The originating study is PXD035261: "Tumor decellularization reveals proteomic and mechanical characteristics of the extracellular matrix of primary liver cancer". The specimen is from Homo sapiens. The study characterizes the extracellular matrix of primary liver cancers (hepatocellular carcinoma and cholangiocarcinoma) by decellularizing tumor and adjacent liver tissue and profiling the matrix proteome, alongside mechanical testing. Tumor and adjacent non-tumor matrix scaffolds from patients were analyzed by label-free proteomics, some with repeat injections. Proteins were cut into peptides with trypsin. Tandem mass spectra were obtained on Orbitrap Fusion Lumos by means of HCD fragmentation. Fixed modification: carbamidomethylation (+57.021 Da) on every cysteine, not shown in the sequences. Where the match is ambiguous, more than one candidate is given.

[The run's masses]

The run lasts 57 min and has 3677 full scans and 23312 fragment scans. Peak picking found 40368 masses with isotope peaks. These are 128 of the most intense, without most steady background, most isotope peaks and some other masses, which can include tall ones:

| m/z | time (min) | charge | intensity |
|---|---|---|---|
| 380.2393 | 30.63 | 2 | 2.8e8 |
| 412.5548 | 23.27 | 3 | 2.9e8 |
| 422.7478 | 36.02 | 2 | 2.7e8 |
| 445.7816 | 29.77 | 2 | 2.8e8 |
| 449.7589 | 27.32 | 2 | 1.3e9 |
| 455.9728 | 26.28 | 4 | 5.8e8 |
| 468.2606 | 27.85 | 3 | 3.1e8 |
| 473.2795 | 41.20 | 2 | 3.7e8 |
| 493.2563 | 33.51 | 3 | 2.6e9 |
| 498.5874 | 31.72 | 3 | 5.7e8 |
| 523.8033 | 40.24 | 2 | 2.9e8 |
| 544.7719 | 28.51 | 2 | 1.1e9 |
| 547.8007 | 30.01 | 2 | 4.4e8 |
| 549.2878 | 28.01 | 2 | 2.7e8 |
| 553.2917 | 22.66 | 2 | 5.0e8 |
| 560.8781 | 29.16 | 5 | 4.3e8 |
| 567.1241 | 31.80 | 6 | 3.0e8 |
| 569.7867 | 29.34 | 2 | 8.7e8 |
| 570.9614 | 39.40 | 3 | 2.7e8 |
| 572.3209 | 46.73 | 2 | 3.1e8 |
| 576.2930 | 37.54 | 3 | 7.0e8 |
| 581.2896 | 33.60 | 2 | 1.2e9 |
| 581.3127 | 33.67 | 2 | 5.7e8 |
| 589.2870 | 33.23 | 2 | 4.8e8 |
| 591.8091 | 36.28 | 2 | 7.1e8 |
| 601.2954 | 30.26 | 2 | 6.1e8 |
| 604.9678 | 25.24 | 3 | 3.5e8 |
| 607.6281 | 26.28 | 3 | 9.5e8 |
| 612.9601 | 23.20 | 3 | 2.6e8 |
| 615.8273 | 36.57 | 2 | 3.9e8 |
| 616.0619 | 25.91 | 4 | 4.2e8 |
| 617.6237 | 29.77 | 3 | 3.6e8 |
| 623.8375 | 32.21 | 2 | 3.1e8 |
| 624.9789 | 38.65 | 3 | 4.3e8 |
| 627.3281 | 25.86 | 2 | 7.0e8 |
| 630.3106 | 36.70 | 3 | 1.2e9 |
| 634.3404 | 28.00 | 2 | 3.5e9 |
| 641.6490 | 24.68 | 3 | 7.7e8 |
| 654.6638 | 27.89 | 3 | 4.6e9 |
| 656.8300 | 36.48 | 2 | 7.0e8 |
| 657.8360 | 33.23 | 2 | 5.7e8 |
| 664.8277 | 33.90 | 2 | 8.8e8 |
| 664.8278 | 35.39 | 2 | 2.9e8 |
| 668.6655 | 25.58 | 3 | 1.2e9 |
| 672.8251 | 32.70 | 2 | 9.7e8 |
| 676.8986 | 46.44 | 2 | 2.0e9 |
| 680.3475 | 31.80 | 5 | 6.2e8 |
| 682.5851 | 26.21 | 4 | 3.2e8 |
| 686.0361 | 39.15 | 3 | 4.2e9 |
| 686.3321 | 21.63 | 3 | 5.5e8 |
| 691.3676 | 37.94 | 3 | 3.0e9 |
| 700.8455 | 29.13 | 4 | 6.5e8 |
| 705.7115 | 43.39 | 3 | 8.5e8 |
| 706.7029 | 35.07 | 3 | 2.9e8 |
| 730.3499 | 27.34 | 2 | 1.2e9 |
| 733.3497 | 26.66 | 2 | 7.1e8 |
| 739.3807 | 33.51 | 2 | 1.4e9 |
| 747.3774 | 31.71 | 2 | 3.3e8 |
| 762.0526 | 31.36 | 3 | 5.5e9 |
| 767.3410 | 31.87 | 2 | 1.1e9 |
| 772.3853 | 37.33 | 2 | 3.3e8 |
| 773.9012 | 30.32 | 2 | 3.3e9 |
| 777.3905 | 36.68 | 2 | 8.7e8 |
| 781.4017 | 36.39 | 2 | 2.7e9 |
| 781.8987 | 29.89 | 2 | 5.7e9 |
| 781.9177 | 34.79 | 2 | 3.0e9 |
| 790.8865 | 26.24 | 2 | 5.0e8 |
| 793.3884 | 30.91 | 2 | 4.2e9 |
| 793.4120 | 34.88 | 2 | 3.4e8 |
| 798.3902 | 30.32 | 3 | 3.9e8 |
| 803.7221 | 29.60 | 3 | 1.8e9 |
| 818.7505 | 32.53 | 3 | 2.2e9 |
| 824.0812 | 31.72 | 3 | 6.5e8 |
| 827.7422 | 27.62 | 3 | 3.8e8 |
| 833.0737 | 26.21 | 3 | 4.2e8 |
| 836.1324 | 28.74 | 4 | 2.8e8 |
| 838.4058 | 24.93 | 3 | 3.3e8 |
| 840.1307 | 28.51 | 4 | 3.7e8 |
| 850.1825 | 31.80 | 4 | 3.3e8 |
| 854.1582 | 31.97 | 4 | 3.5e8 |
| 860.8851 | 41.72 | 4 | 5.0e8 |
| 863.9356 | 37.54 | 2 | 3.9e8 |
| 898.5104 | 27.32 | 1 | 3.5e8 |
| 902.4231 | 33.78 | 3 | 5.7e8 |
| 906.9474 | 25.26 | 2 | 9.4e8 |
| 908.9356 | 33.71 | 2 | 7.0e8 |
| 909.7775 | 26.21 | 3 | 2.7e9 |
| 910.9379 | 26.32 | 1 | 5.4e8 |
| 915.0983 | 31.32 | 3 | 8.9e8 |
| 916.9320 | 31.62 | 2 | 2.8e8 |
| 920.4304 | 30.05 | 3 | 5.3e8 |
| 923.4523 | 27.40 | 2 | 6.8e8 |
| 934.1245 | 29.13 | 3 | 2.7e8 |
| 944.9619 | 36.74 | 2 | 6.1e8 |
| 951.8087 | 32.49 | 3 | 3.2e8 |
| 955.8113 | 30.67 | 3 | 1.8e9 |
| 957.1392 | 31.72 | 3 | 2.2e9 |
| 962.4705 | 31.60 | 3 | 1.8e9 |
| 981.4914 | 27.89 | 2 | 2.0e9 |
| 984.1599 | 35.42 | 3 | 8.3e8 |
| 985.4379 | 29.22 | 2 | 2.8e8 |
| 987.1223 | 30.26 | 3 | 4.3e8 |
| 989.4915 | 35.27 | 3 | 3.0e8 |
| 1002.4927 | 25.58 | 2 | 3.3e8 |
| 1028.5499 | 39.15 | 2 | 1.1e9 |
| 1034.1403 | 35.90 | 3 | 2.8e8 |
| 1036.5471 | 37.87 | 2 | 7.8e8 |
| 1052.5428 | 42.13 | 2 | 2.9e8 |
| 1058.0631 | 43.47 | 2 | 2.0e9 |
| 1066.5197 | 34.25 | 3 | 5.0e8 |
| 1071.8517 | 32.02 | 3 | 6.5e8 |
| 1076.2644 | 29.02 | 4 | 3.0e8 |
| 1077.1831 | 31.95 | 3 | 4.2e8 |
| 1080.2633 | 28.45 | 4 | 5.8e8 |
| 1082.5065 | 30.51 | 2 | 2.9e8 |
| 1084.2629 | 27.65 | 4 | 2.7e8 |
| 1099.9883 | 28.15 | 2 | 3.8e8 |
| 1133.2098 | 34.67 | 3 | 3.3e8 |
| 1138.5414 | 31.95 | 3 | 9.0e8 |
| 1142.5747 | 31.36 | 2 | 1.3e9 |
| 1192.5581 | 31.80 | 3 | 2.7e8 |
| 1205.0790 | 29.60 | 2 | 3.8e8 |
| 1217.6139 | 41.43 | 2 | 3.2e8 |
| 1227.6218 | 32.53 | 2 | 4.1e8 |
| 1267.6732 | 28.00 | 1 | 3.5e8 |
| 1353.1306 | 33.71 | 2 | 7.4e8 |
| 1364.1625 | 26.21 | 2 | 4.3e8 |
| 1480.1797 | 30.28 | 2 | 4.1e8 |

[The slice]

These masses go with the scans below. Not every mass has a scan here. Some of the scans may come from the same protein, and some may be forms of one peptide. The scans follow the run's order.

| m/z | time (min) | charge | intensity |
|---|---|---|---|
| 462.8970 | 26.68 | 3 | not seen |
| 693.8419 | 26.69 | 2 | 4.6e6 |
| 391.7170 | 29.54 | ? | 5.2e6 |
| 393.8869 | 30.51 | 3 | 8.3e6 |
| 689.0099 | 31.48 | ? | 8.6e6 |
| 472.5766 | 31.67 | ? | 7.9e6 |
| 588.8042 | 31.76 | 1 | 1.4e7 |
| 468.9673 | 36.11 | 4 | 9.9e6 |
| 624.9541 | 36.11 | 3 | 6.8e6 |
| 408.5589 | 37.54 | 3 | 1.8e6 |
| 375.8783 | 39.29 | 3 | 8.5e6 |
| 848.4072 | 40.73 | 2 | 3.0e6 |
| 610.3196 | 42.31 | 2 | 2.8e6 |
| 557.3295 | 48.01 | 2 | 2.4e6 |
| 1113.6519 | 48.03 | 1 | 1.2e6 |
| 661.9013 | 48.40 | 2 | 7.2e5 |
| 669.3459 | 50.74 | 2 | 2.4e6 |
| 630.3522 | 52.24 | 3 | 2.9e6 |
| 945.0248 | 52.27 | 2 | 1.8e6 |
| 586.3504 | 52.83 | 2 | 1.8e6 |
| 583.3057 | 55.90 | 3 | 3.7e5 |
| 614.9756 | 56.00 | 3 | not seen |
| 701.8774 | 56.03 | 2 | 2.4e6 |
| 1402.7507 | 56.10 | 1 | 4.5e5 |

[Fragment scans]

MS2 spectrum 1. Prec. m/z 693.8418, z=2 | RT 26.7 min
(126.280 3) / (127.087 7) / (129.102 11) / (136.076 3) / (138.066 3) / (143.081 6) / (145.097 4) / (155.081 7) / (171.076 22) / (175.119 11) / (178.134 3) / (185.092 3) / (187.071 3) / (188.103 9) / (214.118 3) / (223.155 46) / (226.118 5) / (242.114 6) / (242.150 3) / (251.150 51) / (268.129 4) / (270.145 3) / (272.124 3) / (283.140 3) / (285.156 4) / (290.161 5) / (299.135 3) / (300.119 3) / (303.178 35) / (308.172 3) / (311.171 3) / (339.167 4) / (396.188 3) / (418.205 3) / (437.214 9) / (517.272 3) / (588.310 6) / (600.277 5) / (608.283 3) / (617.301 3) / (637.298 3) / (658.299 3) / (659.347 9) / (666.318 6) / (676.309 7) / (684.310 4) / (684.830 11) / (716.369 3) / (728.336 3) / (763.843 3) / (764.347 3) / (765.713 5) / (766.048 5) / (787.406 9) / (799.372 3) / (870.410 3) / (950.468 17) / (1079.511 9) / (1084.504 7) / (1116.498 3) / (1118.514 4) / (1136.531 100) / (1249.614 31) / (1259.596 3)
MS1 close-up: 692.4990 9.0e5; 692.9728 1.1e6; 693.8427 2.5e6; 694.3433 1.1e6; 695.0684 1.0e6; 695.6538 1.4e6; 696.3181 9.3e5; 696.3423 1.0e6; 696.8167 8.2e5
Matched peaks: 175.119: y1 +R | 303.178: y3 +GA | 418.205: y4 +D | 517.272: y5 +V | 588.310: y6 +A | 659.347: y7 +A | 787.406: y8 +Q | 950.468: y9 +Y | 1079.511: y10 +E | 1136.531: y11 +G | 1249.614: y12 +L | 251.150: b2 +HL | 308.172: b3 +G | 437.214: b4 +E | 600.277: b5 +Y | 728.336: b6 +Q | 799.372: b7 +A | 870.410: b8 +A | 1084.504: b10 +VD | 1118.514: y11-H2O | 290.161: b3-H2O | 223.155: a2 | 684.830: p-H2O 2+ | 143.081: internal-AA | 187.071: internal-GE | 242.150: internal-AAV | 272.124: internal-VDG | 136.076: Imm-Y
Suggested sequence: HLGEYQAAVDGAR
Certainty: near certain, 99%
From: Clathrin heavy chain 1 (CLTC, Q00610)

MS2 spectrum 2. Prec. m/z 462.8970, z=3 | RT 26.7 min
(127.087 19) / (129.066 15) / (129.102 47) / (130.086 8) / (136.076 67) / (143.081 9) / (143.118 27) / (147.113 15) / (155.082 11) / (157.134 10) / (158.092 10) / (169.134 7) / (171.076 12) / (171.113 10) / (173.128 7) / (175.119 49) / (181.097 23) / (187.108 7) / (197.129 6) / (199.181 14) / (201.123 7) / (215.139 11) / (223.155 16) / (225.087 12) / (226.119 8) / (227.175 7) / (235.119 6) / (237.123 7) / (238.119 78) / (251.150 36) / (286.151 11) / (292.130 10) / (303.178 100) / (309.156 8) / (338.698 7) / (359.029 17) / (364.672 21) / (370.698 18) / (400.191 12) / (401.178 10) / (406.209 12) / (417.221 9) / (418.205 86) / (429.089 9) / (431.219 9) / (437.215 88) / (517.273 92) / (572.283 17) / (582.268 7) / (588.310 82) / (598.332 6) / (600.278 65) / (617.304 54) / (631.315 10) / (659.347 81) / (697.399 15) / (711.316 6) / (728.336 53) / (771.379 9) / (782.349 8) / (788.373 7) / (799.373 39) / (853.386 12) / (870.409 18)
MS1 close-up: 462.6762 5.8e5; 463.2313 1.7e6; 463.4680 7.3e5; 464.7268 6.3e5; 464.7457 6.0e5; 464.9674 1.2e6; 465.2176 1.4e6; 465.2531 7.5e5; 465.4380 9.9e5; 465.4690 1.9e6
The same neutral mass as scan 1, in a different charge state and at about the same time. Recurring here: that scan's b7, b8, y1, y3, y4, y5, y6 and y7.
Matched peaks: 175.119: y1 +R | 303.178: y3 +GA | 418.205: y4 +D | 517.273: y5 +V | 588.310: y6 +A | 659.347: y7 +A | 251.150: b2 +HL | 437.215: b4 +GE | 600.278: b5 +Y | 728.336: b6 +Q | 364.672: b6 2+ | 799.373: b7 +A | 400.191: b7 2+ | 870.409: b8 +A | 158.092: y1-NH3 | 286.151: y3-NH3 | 401.178: y4-NH3 | 582.268: b5-H2O | 711.316: b6-NH3 | 782.349: b7-NH3 | 853.386: b8-NH3 | 223.155: a2 | 572.283: a5 | 771.379: a7 | 129.066: internal-GA | 143.081: internal-AA | 143.118: internal-LG-CO | 171.113: internal-LG | 292.130: internal-YQ | 136.076: Imm-Y
Suggested sequence: HLGEYQAAVDGAR
Certainty: near certain, 99%
From: Clathrin heavy chain 1 (CLTC, Q00610)

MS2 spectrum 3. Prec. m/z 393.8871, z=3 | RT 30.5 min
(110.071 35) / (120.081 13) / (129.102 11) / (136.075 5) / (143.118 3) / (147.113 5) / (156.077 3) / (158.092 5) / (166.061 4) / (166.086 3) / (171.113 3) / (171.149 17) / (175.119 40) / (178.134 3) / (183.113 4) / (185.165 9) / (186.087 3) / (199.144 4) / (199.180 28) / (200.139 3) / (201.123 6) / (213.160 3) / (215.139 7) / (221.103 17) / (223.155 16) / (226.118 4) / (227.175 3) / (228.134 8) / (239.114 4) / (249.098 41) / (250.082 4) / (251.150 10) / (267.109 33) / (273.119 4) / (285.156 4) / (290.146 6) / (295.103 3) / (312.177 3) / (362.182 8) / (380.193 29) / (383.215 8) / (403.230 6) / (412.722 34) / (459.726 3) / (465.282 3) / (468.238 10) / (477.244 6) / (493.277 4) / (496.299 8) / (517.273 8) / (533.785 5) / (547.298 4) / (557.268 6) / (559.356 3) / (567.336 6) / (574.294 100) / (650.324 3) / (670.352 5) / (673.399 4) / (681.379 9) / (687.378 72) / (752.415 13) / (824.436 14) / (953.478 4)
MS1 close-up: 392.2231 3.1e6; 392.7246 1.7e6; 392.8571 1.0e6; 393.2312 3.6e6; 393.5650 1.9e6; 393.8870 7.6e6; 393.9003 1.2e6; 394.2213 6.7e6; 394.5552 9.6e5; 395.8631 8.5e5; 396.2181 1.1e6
Matched peaks: 175.119: y1 +R | 290.146: y2 +D | 403.230: y3 +L | 517.273: y4 +N | 574.294: y5 +G | 687.378: y6 +I | 824.436: y7 +H | 412.722: y7 2+ | 953.478: y8 +E | 477.244: y8 2+ | 533.785: y9 2+ +I | 227.175: b2 +LI | 493.277: b4 +EH | 158.092: y1-NH3 | 273.119: y2-NH3 | 557.268: y5-NH3 | 670.352: y6-NH3 | 468.238: y8-H2O 2+ | 199.180: a2 | 465.282: a4 | 143.118: internal-IG-CO | 171.113: internal-IG | 200.139: internal-NL-CO | 223.155: internal-HI-CO | 228.134: internal-NL | 239.114: internal-EH-CO | 249.098: internal-EH-H2O | 251.150: internal-HI | 267.109: internal-EH | 285.156: internal-IGN | 362.182: internal-IEH-H2O | 380.193: internal-IEH | 110.071: Imm-H
Suggested sequence: LIEHIGNLDR
Certainty: near certain, 99%
From: Clathrin heavy chain 1 (CLTC, Q00610) (or a close relative)

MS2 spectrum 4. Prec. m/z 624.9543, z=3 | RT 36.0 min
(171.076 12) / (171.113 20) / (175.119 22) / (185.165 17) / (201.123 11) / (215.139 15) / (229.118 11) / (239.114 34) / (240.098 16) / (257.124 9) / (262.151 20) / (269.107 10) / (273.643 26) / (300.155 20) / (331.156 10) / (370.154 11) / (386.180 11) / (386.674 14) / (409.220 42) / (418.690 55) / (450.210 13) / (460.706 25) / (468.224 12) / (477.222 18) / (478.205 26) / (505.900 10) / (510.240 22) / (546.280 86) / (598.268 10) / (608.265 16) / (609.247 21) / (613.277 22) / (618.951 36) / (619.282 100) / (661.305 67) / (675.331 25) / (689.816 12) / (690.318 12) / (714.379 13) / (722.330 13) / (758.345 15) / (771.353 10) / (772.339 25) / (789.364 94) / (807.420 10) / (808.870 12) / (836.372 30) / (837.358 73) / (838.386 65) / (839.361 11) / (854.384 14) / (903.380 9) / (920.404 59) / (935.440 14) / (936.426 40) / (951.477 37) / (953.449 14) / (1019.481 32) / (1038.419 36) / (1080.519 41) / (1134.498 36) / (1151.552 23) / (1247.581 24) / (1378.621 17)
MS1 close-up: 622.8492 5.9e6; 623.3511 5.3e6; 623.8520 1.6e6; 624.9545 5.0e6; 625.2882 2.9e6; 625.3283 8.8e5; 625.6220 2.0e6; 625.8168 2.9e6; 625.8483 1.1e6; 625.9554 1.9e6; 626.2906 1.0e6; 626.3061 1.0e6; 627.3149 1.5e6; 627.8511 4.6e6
Matched peaks: 175.119: y1 +R | 262.151: y2 +S | 409.220: y3 +F | 546.280: y4 +H | 273.643: y4 2+ | 661.305: y5 +D | 331.156: y5 2+ | 789.364: y6 +Q | 920.404: y7 +M | 460.706: y7 2+ | 1019.481: y8 +V | 510.240: y8 2+ | 1134.498: y9 +D | 1247.581: y10 +L | 1378.621: y11 +M | 689.816: y11 2+ | 758.345: y12 2+ +H | 505.900: y12 3+ | 808.870: y13 2+ +T | 257.124: b2 +QQ | 854.384: b7 | 953.449: b8 +V | 771.353: y6-H2O | 772.339: y6-NH3 | 386.180: y6-H2O 2+ | 386.674: y6-NH3 2+ | 903.380: y7-NH3 | 239.114: b2-H2O | 240.098: b2-NH3 | 478.205: b4-NH3 | 608.265: b5-H2O | 609.247: b5-NH3 | 722.330: b6-NH3 | 836.372: b7-H2O | 837.358: b7-NH3 | 418.690: b7-H2O 2+ | 935.440: b8-H2O | 936.426: b8-NH3 | 468.224: b8-H2O 2+ | 598.268: b10-NH3 2+ | 618.951: p-H2O 3+ | 619.282: p-NH3 3+ | 201.123: internal-LD-CO | 229.118: internal-LD | 269.107: internal-HM | 370.154: internal-THM | 690.318: y11 2+ 13C
Suggested sequence: QQTHMLDVMQDHFSR
Certainty: near certain, 99%
From: Clusterin (CLU, P10909)

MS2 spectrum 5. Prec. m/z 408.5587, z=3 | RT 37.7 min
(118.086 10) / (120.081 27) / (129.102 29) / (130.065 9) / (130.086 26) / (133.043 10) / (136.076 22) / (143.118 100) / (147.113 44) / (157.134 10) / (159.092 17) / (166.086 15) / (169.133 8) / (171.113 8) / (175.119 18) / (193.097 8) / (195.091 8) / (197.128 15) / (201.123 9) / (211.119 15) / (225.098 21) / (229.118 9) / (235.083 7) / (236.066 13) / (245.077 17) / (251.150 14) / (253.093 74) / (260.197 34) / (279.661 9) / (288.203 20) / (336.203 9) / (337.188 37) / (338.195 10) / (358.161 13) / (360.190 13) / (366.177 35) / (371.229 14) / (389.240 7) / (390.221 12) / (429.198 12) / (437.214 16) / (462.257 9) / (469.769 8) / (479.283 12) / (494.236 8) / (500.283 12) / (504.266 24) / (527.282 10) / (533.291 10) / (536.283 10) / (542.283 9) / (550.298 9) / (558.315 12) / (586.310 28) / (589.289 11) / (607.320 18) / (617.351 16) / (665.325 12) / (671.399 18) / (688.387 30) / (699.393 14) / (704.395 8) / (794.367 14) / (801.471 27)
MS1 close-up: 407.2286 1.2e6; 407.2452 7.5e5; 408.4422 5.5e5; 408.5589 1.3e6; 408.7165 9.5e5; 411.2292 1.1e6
Matched peaks: 147.113: y1 +K | 260.197: y2 +I | 389.240: y3 +E | 504.266: y4 +D | 617.351: y5 +L | 688.387: y6 +A | 801.471: y7 +L | 469.769: y8 2+ +H | 527.282: y9 2+ +D | 171.113: b2 +GI | 536.283: b5 +DHL | 607.320: b6 +A | 129.102: y1-H2O | 130.086: y1-NH3 | 371.229: y3-H2O | 143.118: a2 | 358.161: internal-LDE | 366.177: internal-IDH | 429.198: internal-ALDE | 437.214: internal-DHLA
Suggested sequence: GIDHLALDEIK
Certainty: near certain, 99%
From: Glyoxylate reductase/hydroxypyruvate reductase (GRHPR, Q9UBQ7)

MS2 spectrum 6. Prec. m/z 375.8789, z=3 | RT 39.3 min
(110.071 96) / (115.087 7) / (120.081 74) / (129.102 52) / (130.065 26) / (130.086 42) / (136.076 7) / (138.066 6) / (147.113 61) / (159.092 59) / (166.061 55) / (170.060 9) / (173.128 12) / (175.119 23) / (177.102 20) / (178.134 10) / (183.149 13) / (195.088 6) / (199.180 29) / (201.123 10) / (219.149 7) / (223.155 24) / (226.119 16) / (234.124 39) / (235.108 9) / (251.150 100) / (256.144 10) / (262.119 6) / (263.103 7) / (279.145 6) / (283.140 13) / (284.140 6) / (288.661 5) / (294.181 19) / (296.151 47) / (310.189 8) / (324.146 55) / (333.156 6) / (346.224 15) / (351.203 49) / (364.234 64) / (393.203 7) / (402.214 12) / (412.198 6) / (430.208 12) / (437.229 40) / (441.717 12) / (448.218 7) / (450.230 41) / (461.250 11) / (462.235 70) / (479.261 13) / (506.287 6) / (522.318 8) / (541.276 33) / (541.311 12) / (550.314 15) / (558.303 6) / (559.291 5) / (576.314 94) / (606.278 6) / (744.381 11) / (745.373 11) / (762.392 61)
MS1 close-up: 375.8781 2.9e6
Matched peaks: 147.113: y1 +K | 294.181: y2 +F | 351.203: y3 +G | 479.261: y4 +Q | 576.314: y5 +P | 288.661: y5 2+ | 762.392: y6 +W | 450.230: y7 2+ +H | 364.234: b3 +LIH | 550.314: b4 +W | 129.102: y1-H2O | 130.086: y1-NH3 | 461.250: y4-H2O | 462.235: y4-NH3 | 559.291: y5-NH3 | 745.373: y6-NH3 | 441.717: y7-NH3 2+ | 346.224: b3-H2O | 199.180: a2 | 522.318: a4 | 223.155: internal-IH-CO | 226.119: internal-PQ | 251.150: internal-IH | 256.144: internal-WP-CO | 283.140: internal-PQG | 284.140: internal-WP | 296.151: internal-HW-CO | 324.146: internal-HW | 333.156: internal-QGF | 412.198: internal-WPQ | 430.208: internal-PQGF | 437.229: internal-IHW | 110.071: Imm-H | 120.081: Imm-F | 159.092: Imm-W
Suggested sequence: LIHWPQGFK
Certainty: near certain, 99%
From: Aldo-keto reductase family 1 member B10 (AKR1B10, O60218) (or a close relative)

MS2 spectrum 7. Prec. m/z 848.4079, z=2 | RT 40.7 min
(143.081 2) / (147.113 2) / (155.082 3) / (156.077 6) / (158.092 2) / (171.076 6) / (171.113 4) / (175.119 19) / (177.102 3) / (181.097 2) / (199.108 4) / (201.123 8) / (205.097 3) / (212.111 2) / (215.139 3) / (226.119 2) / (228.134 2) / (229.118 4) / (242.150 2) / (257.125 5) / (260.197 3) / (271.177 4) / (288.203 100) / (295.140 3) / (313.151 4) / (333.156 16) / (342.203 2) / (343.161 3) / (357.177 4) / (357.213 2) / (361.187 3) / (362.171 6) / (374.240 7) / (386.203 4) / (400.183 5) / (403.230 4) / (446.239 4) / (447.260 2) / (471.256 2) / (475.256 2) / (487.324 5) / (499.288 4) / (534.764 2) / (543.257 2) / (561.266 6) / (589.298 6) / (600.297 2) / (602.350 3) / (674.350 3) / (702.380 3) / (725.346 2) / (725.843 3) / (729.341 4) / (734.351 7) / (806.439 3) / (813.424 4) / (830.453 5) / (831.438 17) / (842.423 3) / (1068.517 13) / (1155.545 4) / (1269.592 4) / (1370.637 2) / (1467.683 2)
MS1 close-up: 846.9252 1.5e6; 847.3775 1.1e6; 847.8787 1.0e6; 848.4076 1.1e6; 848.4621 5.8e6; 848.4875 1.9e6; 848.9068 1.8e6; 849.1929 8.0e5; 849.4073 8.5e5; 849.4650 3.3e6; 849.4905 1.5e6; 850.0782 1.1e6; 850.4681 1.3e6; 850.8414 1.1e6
Matched peaks: 156.077: y1 +H | 257.125: y2 +T | 471.256: y4 +TL | 600.297: y5 +E | 729.341: y6 +E | 842.423: y7 +L | 1068.517: y9 +PE | 534.764: y9 2+ | 1155.545: y10 +S | 1269.592: y11 +N | 1370.637: y12 +T | 1467.683: y13 +P | 734.351: y13 2+ | 229.118: b2 +DI | 725.346: b7 | 725.843: y13-NH3 2+ | 201.123: a2
Suggested sequence: DIPTNSPELEETLTH
Certainty: near certain, 99%
From: Kininogen-1 (KNG1, P01042)

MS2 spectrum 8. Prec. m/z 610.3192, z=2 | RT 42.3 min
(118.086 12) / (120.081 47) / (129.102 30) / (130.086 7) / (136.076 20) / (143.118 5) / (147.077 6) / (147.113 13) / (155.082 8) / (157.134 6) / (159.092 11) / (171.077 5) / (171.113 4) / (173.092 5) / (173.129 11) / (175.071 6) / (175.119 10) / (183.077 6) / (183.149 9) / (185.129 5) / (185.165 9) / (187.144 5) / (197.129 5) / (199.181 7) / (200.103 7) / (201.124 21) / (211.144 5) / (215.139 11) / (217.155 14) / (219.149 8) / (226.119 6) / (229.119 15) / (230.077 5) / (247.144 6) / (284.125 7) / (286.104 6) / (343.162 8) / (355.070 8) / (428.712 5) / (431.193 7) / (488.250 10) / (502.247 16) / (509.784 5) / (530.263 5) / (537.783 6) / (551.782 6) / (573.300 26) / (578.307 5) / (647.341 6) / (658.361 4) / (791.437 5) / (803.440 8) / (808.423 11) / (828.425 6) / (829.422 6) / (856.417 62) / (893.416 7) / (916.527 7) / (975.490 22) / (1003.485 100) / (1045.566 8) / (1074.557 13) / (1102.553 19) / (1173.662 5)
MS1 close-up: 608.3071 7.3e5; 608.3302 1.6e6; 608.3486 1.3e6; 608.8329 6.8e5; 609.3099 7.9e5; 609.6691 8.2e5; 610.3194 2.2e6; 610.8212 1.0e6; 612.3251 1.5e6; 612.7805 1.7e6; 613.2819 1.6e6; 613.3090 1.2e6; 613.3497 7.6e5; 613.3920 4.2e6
Matched peaks: 118.086: y1 +V | 217.155: y2 +V | 647.341: y6 | 803.440: y7 +R | 916.527: y8 +L | 1045.566: y9 +E | 175.071: b2 +SS | 573.300: b5 +ELR | 856.417: b8 +PGE | 428.712: b8 2+ | 1003.485: b9 +F | 502.247: b9 2+ | 1102.553: b10 +V | 551.782: b10 2+ | 286.104: b3-H2O | 147.077: a2 | 828.425: a8 | 975.490: a9 | 1074.557: a10 | 155.082: internal-PG | 219.149: internal-FV-CO | 247.144: internal-FV | 284.125: internal-PGE | 431.193: internal-PGEF | 530.263: internal-PGEFV | 120.081: Imm-F
Suggested sequence: SSELRPGEFVV
Certainty: near certain, 99%
From: Serine protease HTRA1 (HTRA1, Q92743)

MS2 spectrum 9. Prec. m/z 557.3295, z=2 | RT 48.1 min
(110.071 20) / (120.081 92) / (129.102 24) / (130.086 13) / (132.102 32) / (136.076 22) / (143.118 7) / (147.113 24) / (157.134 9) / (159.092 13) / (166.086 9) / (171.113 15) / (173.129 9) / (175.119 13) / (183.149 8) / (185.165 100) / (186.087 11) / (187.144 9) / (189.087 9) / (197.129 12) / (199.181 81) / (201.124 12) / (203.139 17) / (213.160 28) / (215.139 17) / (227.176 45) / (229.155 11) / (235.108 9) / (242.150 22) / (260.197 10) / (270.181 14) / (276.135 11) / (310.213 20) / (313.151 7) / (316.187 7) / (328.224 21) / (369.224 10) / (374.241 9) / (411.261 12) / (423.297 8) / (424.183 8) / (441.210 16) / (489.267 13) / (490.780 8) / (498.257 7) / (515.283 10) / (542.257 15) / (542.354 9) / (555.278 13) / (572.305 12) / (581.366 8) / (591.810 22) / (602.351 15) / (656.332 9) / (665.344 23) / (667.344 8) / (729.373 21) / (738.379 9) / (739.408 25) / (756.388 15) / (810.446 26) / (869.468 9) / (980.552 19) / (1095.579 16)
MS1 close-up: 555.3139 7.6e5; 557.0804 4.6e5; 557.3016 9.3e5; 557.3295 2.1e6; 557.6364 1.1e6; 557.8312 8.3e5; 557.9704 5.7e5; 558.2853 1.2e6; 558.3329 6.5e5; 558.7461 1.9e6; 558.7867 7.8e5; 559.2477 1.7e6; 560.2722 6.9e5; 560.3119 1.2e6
Matched peaks: 132.102: y1 +I | 203.139: y2 +A | 515.283: y5 +PTN | 572.305: y6 +G | 227.176: b2 +II | 328.224: b3 +T | 542.354: b5 +LT | 498.257: y5-NH3 | 555.278: y6-NH3 | 656.332: y7-NH3 | 869.468: y9-H2O | 310.213: b3-H2O | 423.297: b4-H2O | 581.366: b6-H2O | 199.181: a2 | 313.151: internal-PTN | 316.187: internal-TLT
Suggested sequence: IITLTGPTNAI
Certainty: near certain, 99%
From: Poly(rC)-binding protein 1 (PCBP1, Q15365)

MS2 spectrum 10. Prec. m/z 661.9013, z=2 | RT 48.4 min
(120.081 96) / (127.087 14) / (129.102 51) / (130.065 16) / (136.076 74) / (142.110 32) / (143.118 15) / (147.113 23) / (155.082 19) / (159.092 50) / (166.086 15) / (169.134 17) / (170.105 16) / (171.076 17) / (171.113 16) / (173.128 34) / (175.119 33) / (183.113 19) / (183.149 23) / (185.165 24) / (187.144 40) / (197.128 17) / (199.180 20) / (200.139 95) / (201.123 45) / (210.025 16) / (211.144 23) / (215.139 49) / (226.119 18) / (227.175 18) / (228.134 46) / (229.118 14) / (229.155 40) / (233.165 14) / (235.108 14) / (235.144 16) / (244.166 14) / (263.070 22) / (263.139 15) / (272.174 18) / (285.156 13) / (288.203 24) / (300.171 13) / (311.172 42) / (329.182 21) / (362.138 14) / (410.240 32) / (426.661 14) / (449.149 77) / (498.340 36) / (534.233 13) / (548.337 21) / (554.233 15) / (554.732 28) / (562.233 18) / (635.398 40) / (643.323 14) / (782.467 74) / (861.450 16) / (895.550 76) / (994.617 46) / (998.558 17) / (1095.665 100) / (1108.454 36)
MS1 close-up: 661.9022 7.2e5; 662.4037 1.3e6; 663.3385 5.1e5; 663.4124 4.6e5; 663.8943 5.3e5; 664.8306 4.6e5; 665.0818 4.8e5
Matched peaks: 175.119: y1 +R | 288.203: y2 +L | 498.340: y4 +PL | 635.398: y5 +H | 782.467: y6 +F | 895.550: y7 +I | 994.617: y8 +V | 1095.665: y9 +T | 548.337: y9 2+ | 228.134: b2 +NI | 329.182: b3 +T | 311.172: b3-H2O | 410.240: b4-H2O | 200.139: a2 | 120.081: Imm-F
Suggested sequence: NITVIFHPLLR
Certainty: near certain, 99%
From: Exocyst complex component 4 (EXOC4, Q96A65)

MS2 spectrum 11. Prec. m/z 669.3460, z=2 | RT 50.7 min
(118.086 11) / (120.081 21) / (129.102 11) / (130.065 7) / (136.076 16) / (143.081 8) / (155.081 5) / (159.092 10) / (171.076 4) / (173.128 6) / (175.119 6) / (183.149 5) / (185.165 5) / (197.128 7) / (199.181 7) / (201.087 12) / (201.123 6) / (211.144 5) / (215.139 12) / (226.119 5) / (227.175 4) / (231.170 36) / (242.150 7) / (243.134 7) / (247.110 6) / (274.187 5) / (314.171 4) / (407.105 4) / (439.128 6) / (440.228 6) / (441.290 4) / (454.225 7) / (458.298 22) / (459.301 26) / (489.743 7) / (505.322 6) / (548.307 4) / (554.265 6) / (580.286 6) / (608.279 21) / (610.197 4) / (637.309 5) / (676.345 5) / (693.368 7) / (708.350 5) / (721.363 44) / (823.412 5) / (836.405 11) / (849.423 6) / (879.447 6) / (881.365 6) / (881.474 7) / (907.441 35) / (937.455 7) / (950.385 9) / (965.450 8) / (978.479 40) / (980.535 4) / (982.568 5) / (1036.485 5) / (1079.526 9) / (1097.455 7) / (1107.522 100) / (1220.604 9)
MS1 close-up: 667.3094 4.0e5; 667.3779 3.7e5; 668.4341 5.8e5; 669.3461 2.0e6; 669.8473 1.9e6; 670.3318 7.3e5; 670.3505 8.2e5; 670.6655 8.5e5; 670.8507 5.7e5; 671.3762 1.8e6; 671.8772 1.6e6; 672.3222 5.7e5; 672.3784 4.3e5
Matched peaks: 118.086: y1 +V | 231.170: y2 +L | 143.081: b2 +AA | 608.279: b6 | 721.363: b7 +L | 907.441: b8 +W | 454.225: b8 2+ | 978.479: b9 +A | 489.743: b9 2+ | 1107.522: b10 +E | 554.265: b10 2+ | 1220.604: b11 +L | 580.286: a6 | 693.368: a7 | 879.447: a8 | 1079.526: a10 | 201.087: internal-AE | 215.139: internal-EL-CO | 243.134: internal-EL | 314.171: internal-AEL | 159.092: Imm-W
Suggested sequence: AAEQAHLWAELV
Certainty: near certain, 99%
From: Clathrin heavy chain 1 (CLTC, Q00610) (or a close relative)

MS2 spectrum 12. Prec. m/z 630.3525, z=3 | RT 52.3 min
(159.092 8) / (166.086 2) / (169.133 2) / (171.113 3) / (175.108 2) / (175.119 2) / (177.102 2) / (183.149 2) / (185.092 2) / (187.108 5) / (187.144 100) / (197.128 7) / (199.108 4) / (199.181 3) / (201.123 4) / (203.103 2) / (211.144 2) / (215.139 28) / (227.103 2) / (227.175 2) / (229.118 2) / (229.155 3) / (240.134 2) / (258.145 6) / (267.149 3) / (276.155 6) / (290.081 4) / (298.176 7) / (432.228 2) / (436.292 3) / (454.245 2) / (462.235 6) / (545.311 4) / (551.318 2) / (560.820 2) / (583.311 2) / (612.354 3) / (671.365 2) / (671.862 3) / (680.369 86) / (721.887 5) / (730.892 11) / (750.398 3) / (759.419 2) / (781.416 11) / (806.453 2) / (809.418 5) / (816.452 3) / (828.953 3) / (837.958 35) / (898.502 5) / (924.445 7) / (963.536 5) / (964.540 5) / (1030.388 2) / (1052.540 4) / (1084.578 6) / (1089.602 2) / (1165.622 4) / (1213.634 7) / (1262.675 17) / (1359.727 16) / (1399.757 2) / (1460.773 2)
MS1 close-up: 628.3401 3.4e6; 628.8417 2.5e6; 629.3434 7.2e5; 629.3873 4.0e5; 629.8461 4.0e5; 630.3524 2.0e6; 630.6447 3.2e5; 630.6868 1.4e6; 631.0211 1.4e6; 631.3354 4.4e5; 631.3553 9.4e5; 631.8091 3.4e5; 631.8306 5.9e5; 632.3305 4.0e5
Matched peaks: 276.155: y2 +EK | 462.235: y3 +W | 809.418: y6 +FSL | 924.445: y7 +D | 1052.540: y8 +K | 1165.622: y9 +L | 583.311: y9 2+ | 1262.675: y10 +P | 1359.727: y11 +P | 680.369: y11 2+ | 1460.773: y12 +T | 730.892: y12 2+ | 781.416: y13 2+ +T | 837.958: y14 2+ +I | 215.139: b2 +TI | 258.145: y2-H2O | 671.365: y11-H2O 2+ | 721.887: y12-H2O 2+ | 828.953: y14-H2O 2+ | 197.128: b2-H2O | 187.144: a2 | 171.113: internal-TP-CO | 175.108: internal-TT-CO | 183.149: internal-PL-CO | 185.092: internal-TT-H2O | 199.108: internal-TP | 199.181: internal-II-CO | 201.123: internal-SL | 203.103: internal-TT | 211.144: internal-PL | 227.175: internal-II | 436.292: internal-PPLK | 551.318: internal-PPLKD | 159.092: Imm-W | 671.862: y11-H2O 2+ 13C
Suggested sequence: TIITTPPLKDFSLWEK
Certainty: near certain, 99%
From: Apolipoprotein B-100 (APOB, P04114)

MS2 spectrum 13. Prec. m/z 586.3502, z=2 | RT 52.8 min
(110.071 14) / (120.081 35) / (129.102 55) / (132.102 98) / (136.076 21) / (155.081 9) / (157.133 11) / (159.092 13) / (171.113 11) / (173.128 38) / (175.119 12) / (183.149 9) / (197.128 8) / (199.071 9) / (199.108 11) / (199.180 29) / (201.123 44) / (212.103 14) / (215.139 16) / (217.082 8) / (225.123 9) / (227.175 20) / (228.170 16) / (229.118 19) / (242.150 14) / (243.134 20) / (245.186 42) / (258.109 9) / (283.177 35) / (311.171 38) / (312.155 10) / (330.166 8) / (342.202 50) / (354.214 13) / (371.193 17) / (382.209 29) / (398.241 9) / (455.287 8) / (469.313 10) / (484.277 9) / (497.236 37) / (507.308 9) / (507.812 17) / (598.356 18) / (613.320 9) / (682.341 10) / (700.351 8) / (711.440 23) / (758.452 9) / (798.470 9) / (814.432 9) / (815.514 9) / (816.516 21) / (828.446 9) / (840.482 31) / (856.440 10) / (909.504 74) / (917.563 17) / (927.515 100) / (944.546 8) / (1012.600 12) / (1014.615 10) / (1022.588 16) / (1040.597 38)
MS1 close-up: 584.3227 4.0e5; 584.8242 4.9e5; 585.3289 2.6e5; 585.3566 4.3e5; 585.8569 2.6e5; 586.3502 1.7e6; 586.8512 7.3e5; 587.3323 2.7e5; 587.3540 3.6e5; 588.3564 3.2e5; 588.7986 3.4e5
Matched peaks: 132.102: y1 +I | 245.186: y2 +L | 228.170: b2 +VK | 469.313: b4 +LQ | 598.356: b5 +E | 711.440: b6 +L | 840.482: b7 +E | 927.515: b8 +S | 1040.597: b9 +L | 227.175: y2-H2O | 909.504: b8-H2O | 1022.588: b9-H2O | 1012.600: a9 | 312.155: internal-LES-H2O | 330.166: internal-LES | 371.193: internal-LQE | 484.277: internal-LQEL
Suggested sequence: VKLQELESLI
Certainty: near certain, 99%
From: Laminin subunit gamma-1 (LAMC1, P11047)

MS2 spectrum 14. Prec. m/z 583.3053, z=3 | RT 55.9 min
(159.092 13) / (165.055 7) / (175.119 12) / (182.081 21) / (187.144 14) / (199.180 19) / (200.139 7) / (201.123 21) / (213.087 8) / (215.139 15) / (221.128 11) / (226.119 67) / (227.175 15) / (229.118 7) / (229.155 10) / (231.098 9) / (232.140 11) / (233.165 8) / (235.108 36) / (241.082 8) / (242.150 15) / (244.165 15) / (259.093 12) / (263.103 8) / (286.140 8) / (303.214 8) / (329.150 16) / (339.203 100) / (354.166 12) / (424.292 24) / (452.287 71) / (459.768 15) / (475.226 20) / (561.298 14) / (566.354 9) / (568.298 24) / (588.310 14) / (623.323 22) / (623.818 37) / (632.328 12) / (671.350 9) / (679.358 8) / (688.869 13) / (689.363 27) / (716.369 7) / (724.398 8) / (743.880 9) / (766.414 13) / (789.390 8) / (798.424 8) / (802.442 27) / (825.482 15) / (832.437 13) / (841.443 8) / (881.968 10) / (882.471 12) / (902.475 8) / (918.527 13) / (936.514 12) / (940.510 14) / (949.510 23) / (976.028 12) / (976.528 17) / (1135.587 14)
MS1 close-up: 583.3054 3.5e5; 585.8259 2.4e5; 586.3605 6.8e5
Matched peaks: 175.119: y1 +R | 303.214: y2 +K | 561.298: y4 +EE | 689.363: y5 +Q | 802.442: y6 +L | 949.510: y7 +F | 1135.587: y8 +W | 568.298: y8 2+ | 632.328: y9 2+ +Q | 688.869: y10 2+ +L | 259.093: b2 +EE | 671.350: y5-H2O | 623.323: y9-H2O 2+ | 623.818: y9-NH3 2+ | 241.082: b2-H2O | 354.166: b3-H2O | 231.098: a2 | 159.092: Imm-W
Suggested sequence: EELLQWFLQEEKR
Certainty: near certain, 99%
From: Clathrin heavy chain 1 (CLTC, Q00610)

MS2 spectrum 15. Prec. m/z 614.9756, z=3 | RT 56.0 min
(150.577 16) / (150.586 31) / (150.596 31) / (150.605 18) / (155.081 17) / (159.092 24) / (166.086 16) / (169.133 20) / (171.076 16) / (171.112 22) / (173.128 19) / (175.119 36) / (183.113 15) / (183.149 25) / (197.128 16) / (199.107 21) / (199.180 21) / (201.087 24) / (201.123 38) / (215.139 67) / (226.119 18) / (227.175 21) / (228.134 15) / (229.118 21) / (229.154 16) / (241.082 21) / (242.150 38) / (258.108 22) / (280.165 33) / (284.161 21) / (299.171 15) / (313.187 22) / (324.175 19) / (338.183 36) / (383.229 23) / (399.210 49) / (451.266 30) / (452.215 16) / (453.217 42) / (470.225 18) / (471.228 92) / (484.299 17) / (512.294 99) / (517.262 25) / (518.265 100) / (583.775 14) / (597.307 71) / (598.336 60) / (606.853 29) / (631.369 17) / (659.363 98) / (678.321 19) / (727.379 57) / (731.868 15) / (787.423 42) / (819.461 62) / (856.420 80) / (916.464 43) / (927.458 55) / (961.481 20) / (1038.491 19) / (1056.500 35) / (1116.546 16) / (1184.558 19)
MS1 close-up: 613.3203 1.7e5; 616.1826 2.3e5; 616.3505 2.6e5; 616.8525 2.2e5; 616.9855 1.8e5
Matched peaks: 175.119: y1 +R | 338.183: y2 +Y | 451.266: y3 +L | 598.336: y4 +F | 727.379: y5 +E | 856.420: y6 +E | 927.458: y7 +A | 1056.500: y8 +E | 1184.558: y9 +Q | 399.210: b3 +RQN | 512.294: b4 +L | 659.363: b5 +F | 787.423: b6 +Q | 916.464: b7 +E | 1116.546: b9 +AE | 1038.491: y8-H2O | 583.775: y9-H2O 2+ | 484.299: a4 | 631.369: a5 | 518.265: internal-LFQE
Suggested sequence: RQNLFQEAEEFLYR
Certainty: near certain, 99%
From: Proteasome activator complex subunit 2 (PSME2, Q9UL46)

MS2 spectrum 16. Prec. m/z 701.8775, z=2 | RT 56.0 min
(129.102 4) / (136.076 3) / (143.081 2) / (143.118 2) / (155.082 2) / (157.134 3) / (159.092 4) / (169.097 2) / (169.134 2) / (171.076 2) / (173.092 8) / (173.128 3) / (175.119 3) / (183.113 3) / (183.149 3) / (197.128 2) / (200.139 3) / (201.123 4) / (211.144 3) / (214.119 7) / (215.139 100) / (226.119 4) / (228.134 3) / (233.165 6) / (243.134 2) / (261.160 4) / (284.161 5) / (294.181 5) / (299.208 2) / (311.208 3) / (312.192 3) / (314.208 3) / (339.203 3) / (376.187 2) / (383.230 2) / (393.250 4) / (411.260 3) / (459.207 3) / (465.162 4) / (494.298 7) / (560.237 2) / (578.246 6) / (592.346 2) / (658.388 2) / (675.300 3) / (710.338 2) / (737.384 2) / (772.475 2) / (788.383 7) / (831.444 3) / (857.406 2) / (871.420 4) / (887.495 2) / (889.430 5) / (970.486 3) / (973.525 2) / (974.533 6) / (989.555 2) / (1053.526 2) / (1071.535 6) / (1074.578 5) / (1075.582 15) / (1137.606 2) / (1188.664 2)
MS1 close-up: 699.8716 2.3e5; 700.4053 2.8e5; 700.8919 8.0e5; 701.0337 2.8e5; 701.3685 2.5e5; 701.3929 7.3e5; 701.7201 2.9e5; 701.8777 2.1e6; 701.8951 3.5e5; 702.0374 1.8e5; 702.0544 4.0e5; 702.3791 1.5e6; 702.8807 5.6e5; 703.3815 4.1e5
Matched peaks: 215.139: y2 +PV | 314.208: y3 +V | 261.160: b2 +LF | 376.187: b3 +D | 578.246: b5 +SD | 675.300: b6 +P | 788.383: b7 +I | 889.430: b8 +T | 197.128: y2-H2O | 560.237: b5-H2O | 871.420: b8-H2O | 970.486: b9-H2O | 1071.535: b10-H2O | 233.165: a2 | 173.128: internal-TV-CO | 183.113: internal-TV-H2O | 183.149: internal-PI-CO | 201.123: internal-TV | 211.144: internal-PI | 294.181: internal-PIT-H2O | 312.192: internal-PIT | 411.260: internal-PITV | 465.162: internal-FDSD
Suggested sequence: LFDSDPITVTVPV
Certainty: near certain, 99%
From: Clusterin (CLU, P10909)

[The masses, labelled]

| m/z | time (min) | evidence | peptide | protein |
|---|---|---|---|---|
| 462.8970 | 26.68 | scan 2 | HLGEYQAAVDGAR | CLTC |
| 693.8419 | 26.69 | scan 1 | HLGEYQAAVDGAR | CLTC |
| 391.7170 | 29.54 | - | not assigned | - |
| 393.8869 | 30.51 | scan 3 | LIEHIGNLDR | CLTC (or a close relative) |
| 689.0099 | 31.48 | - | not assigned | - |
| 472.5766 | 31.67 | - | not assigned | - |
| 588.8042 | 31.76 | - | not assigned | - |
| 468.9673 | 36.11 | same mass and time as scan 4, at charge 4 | QQTHMLDVMQDHFSR | CLU |
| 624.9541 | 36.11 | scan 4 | QQTHMLDVMQDHFSR | CLU |
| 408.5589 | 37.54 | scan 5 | GIDHLALDEIK | GRHPR |
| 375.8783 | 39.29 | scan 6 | LIHWPQGFK | AKR1B10 (or a close relative) |
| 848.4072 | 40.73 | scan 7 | DIPTNSPELEETLTH | KNG1 |
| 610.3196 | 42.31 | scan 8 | SSELRPGEFVV | HTRA1 |
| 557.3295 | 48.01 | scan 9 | IITLTGPTNAI | PCBP1 |
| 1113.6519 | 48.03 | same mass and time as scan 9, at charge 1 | IITLTGPTNAI | PCBP1 |
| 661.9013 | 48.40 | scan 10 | NITVIFHPLLR | EXOC4 |
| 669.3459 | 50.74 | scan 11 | AAEQAHLWAELV | CLTC (or a close relative) |
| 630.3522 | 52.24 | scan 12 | TIITTPPLKDFSLWEK | APOB |
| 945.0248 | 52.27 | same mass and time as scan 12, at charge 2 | TIITTPPLKDFSLWEK | APOB |
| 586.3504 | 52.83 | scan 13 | VKLQELESLI | LAMC1 |
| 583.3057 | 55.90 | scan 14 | EELLQWFLQEEKR | CLTC |
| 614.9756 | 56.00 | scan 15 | RQNLFQEAEEFLYR | PSME2 |
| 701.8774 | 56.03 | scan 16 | LFDSDPITVTVPV | CLU |
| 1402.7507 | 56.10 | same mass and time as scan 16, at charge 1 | LFDSDPITVTVPV | CLU |

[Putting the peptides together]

- Scans 1, 2, 3, 11 and 14: 4 peptides of Clathrin heavy chain 1 (CLTC, Q00610). These scans cover residues 1085-1094, 1233-1245, 1351-1362 and 1551-1563 of its 1675 residues. 2 of the peptides could also come from a close relative.
- Scans 4 and 16: 2 peptides of Clusterin (CLU, P10909). These scans cover residues 168-182 and 409-421 of its 449 residues.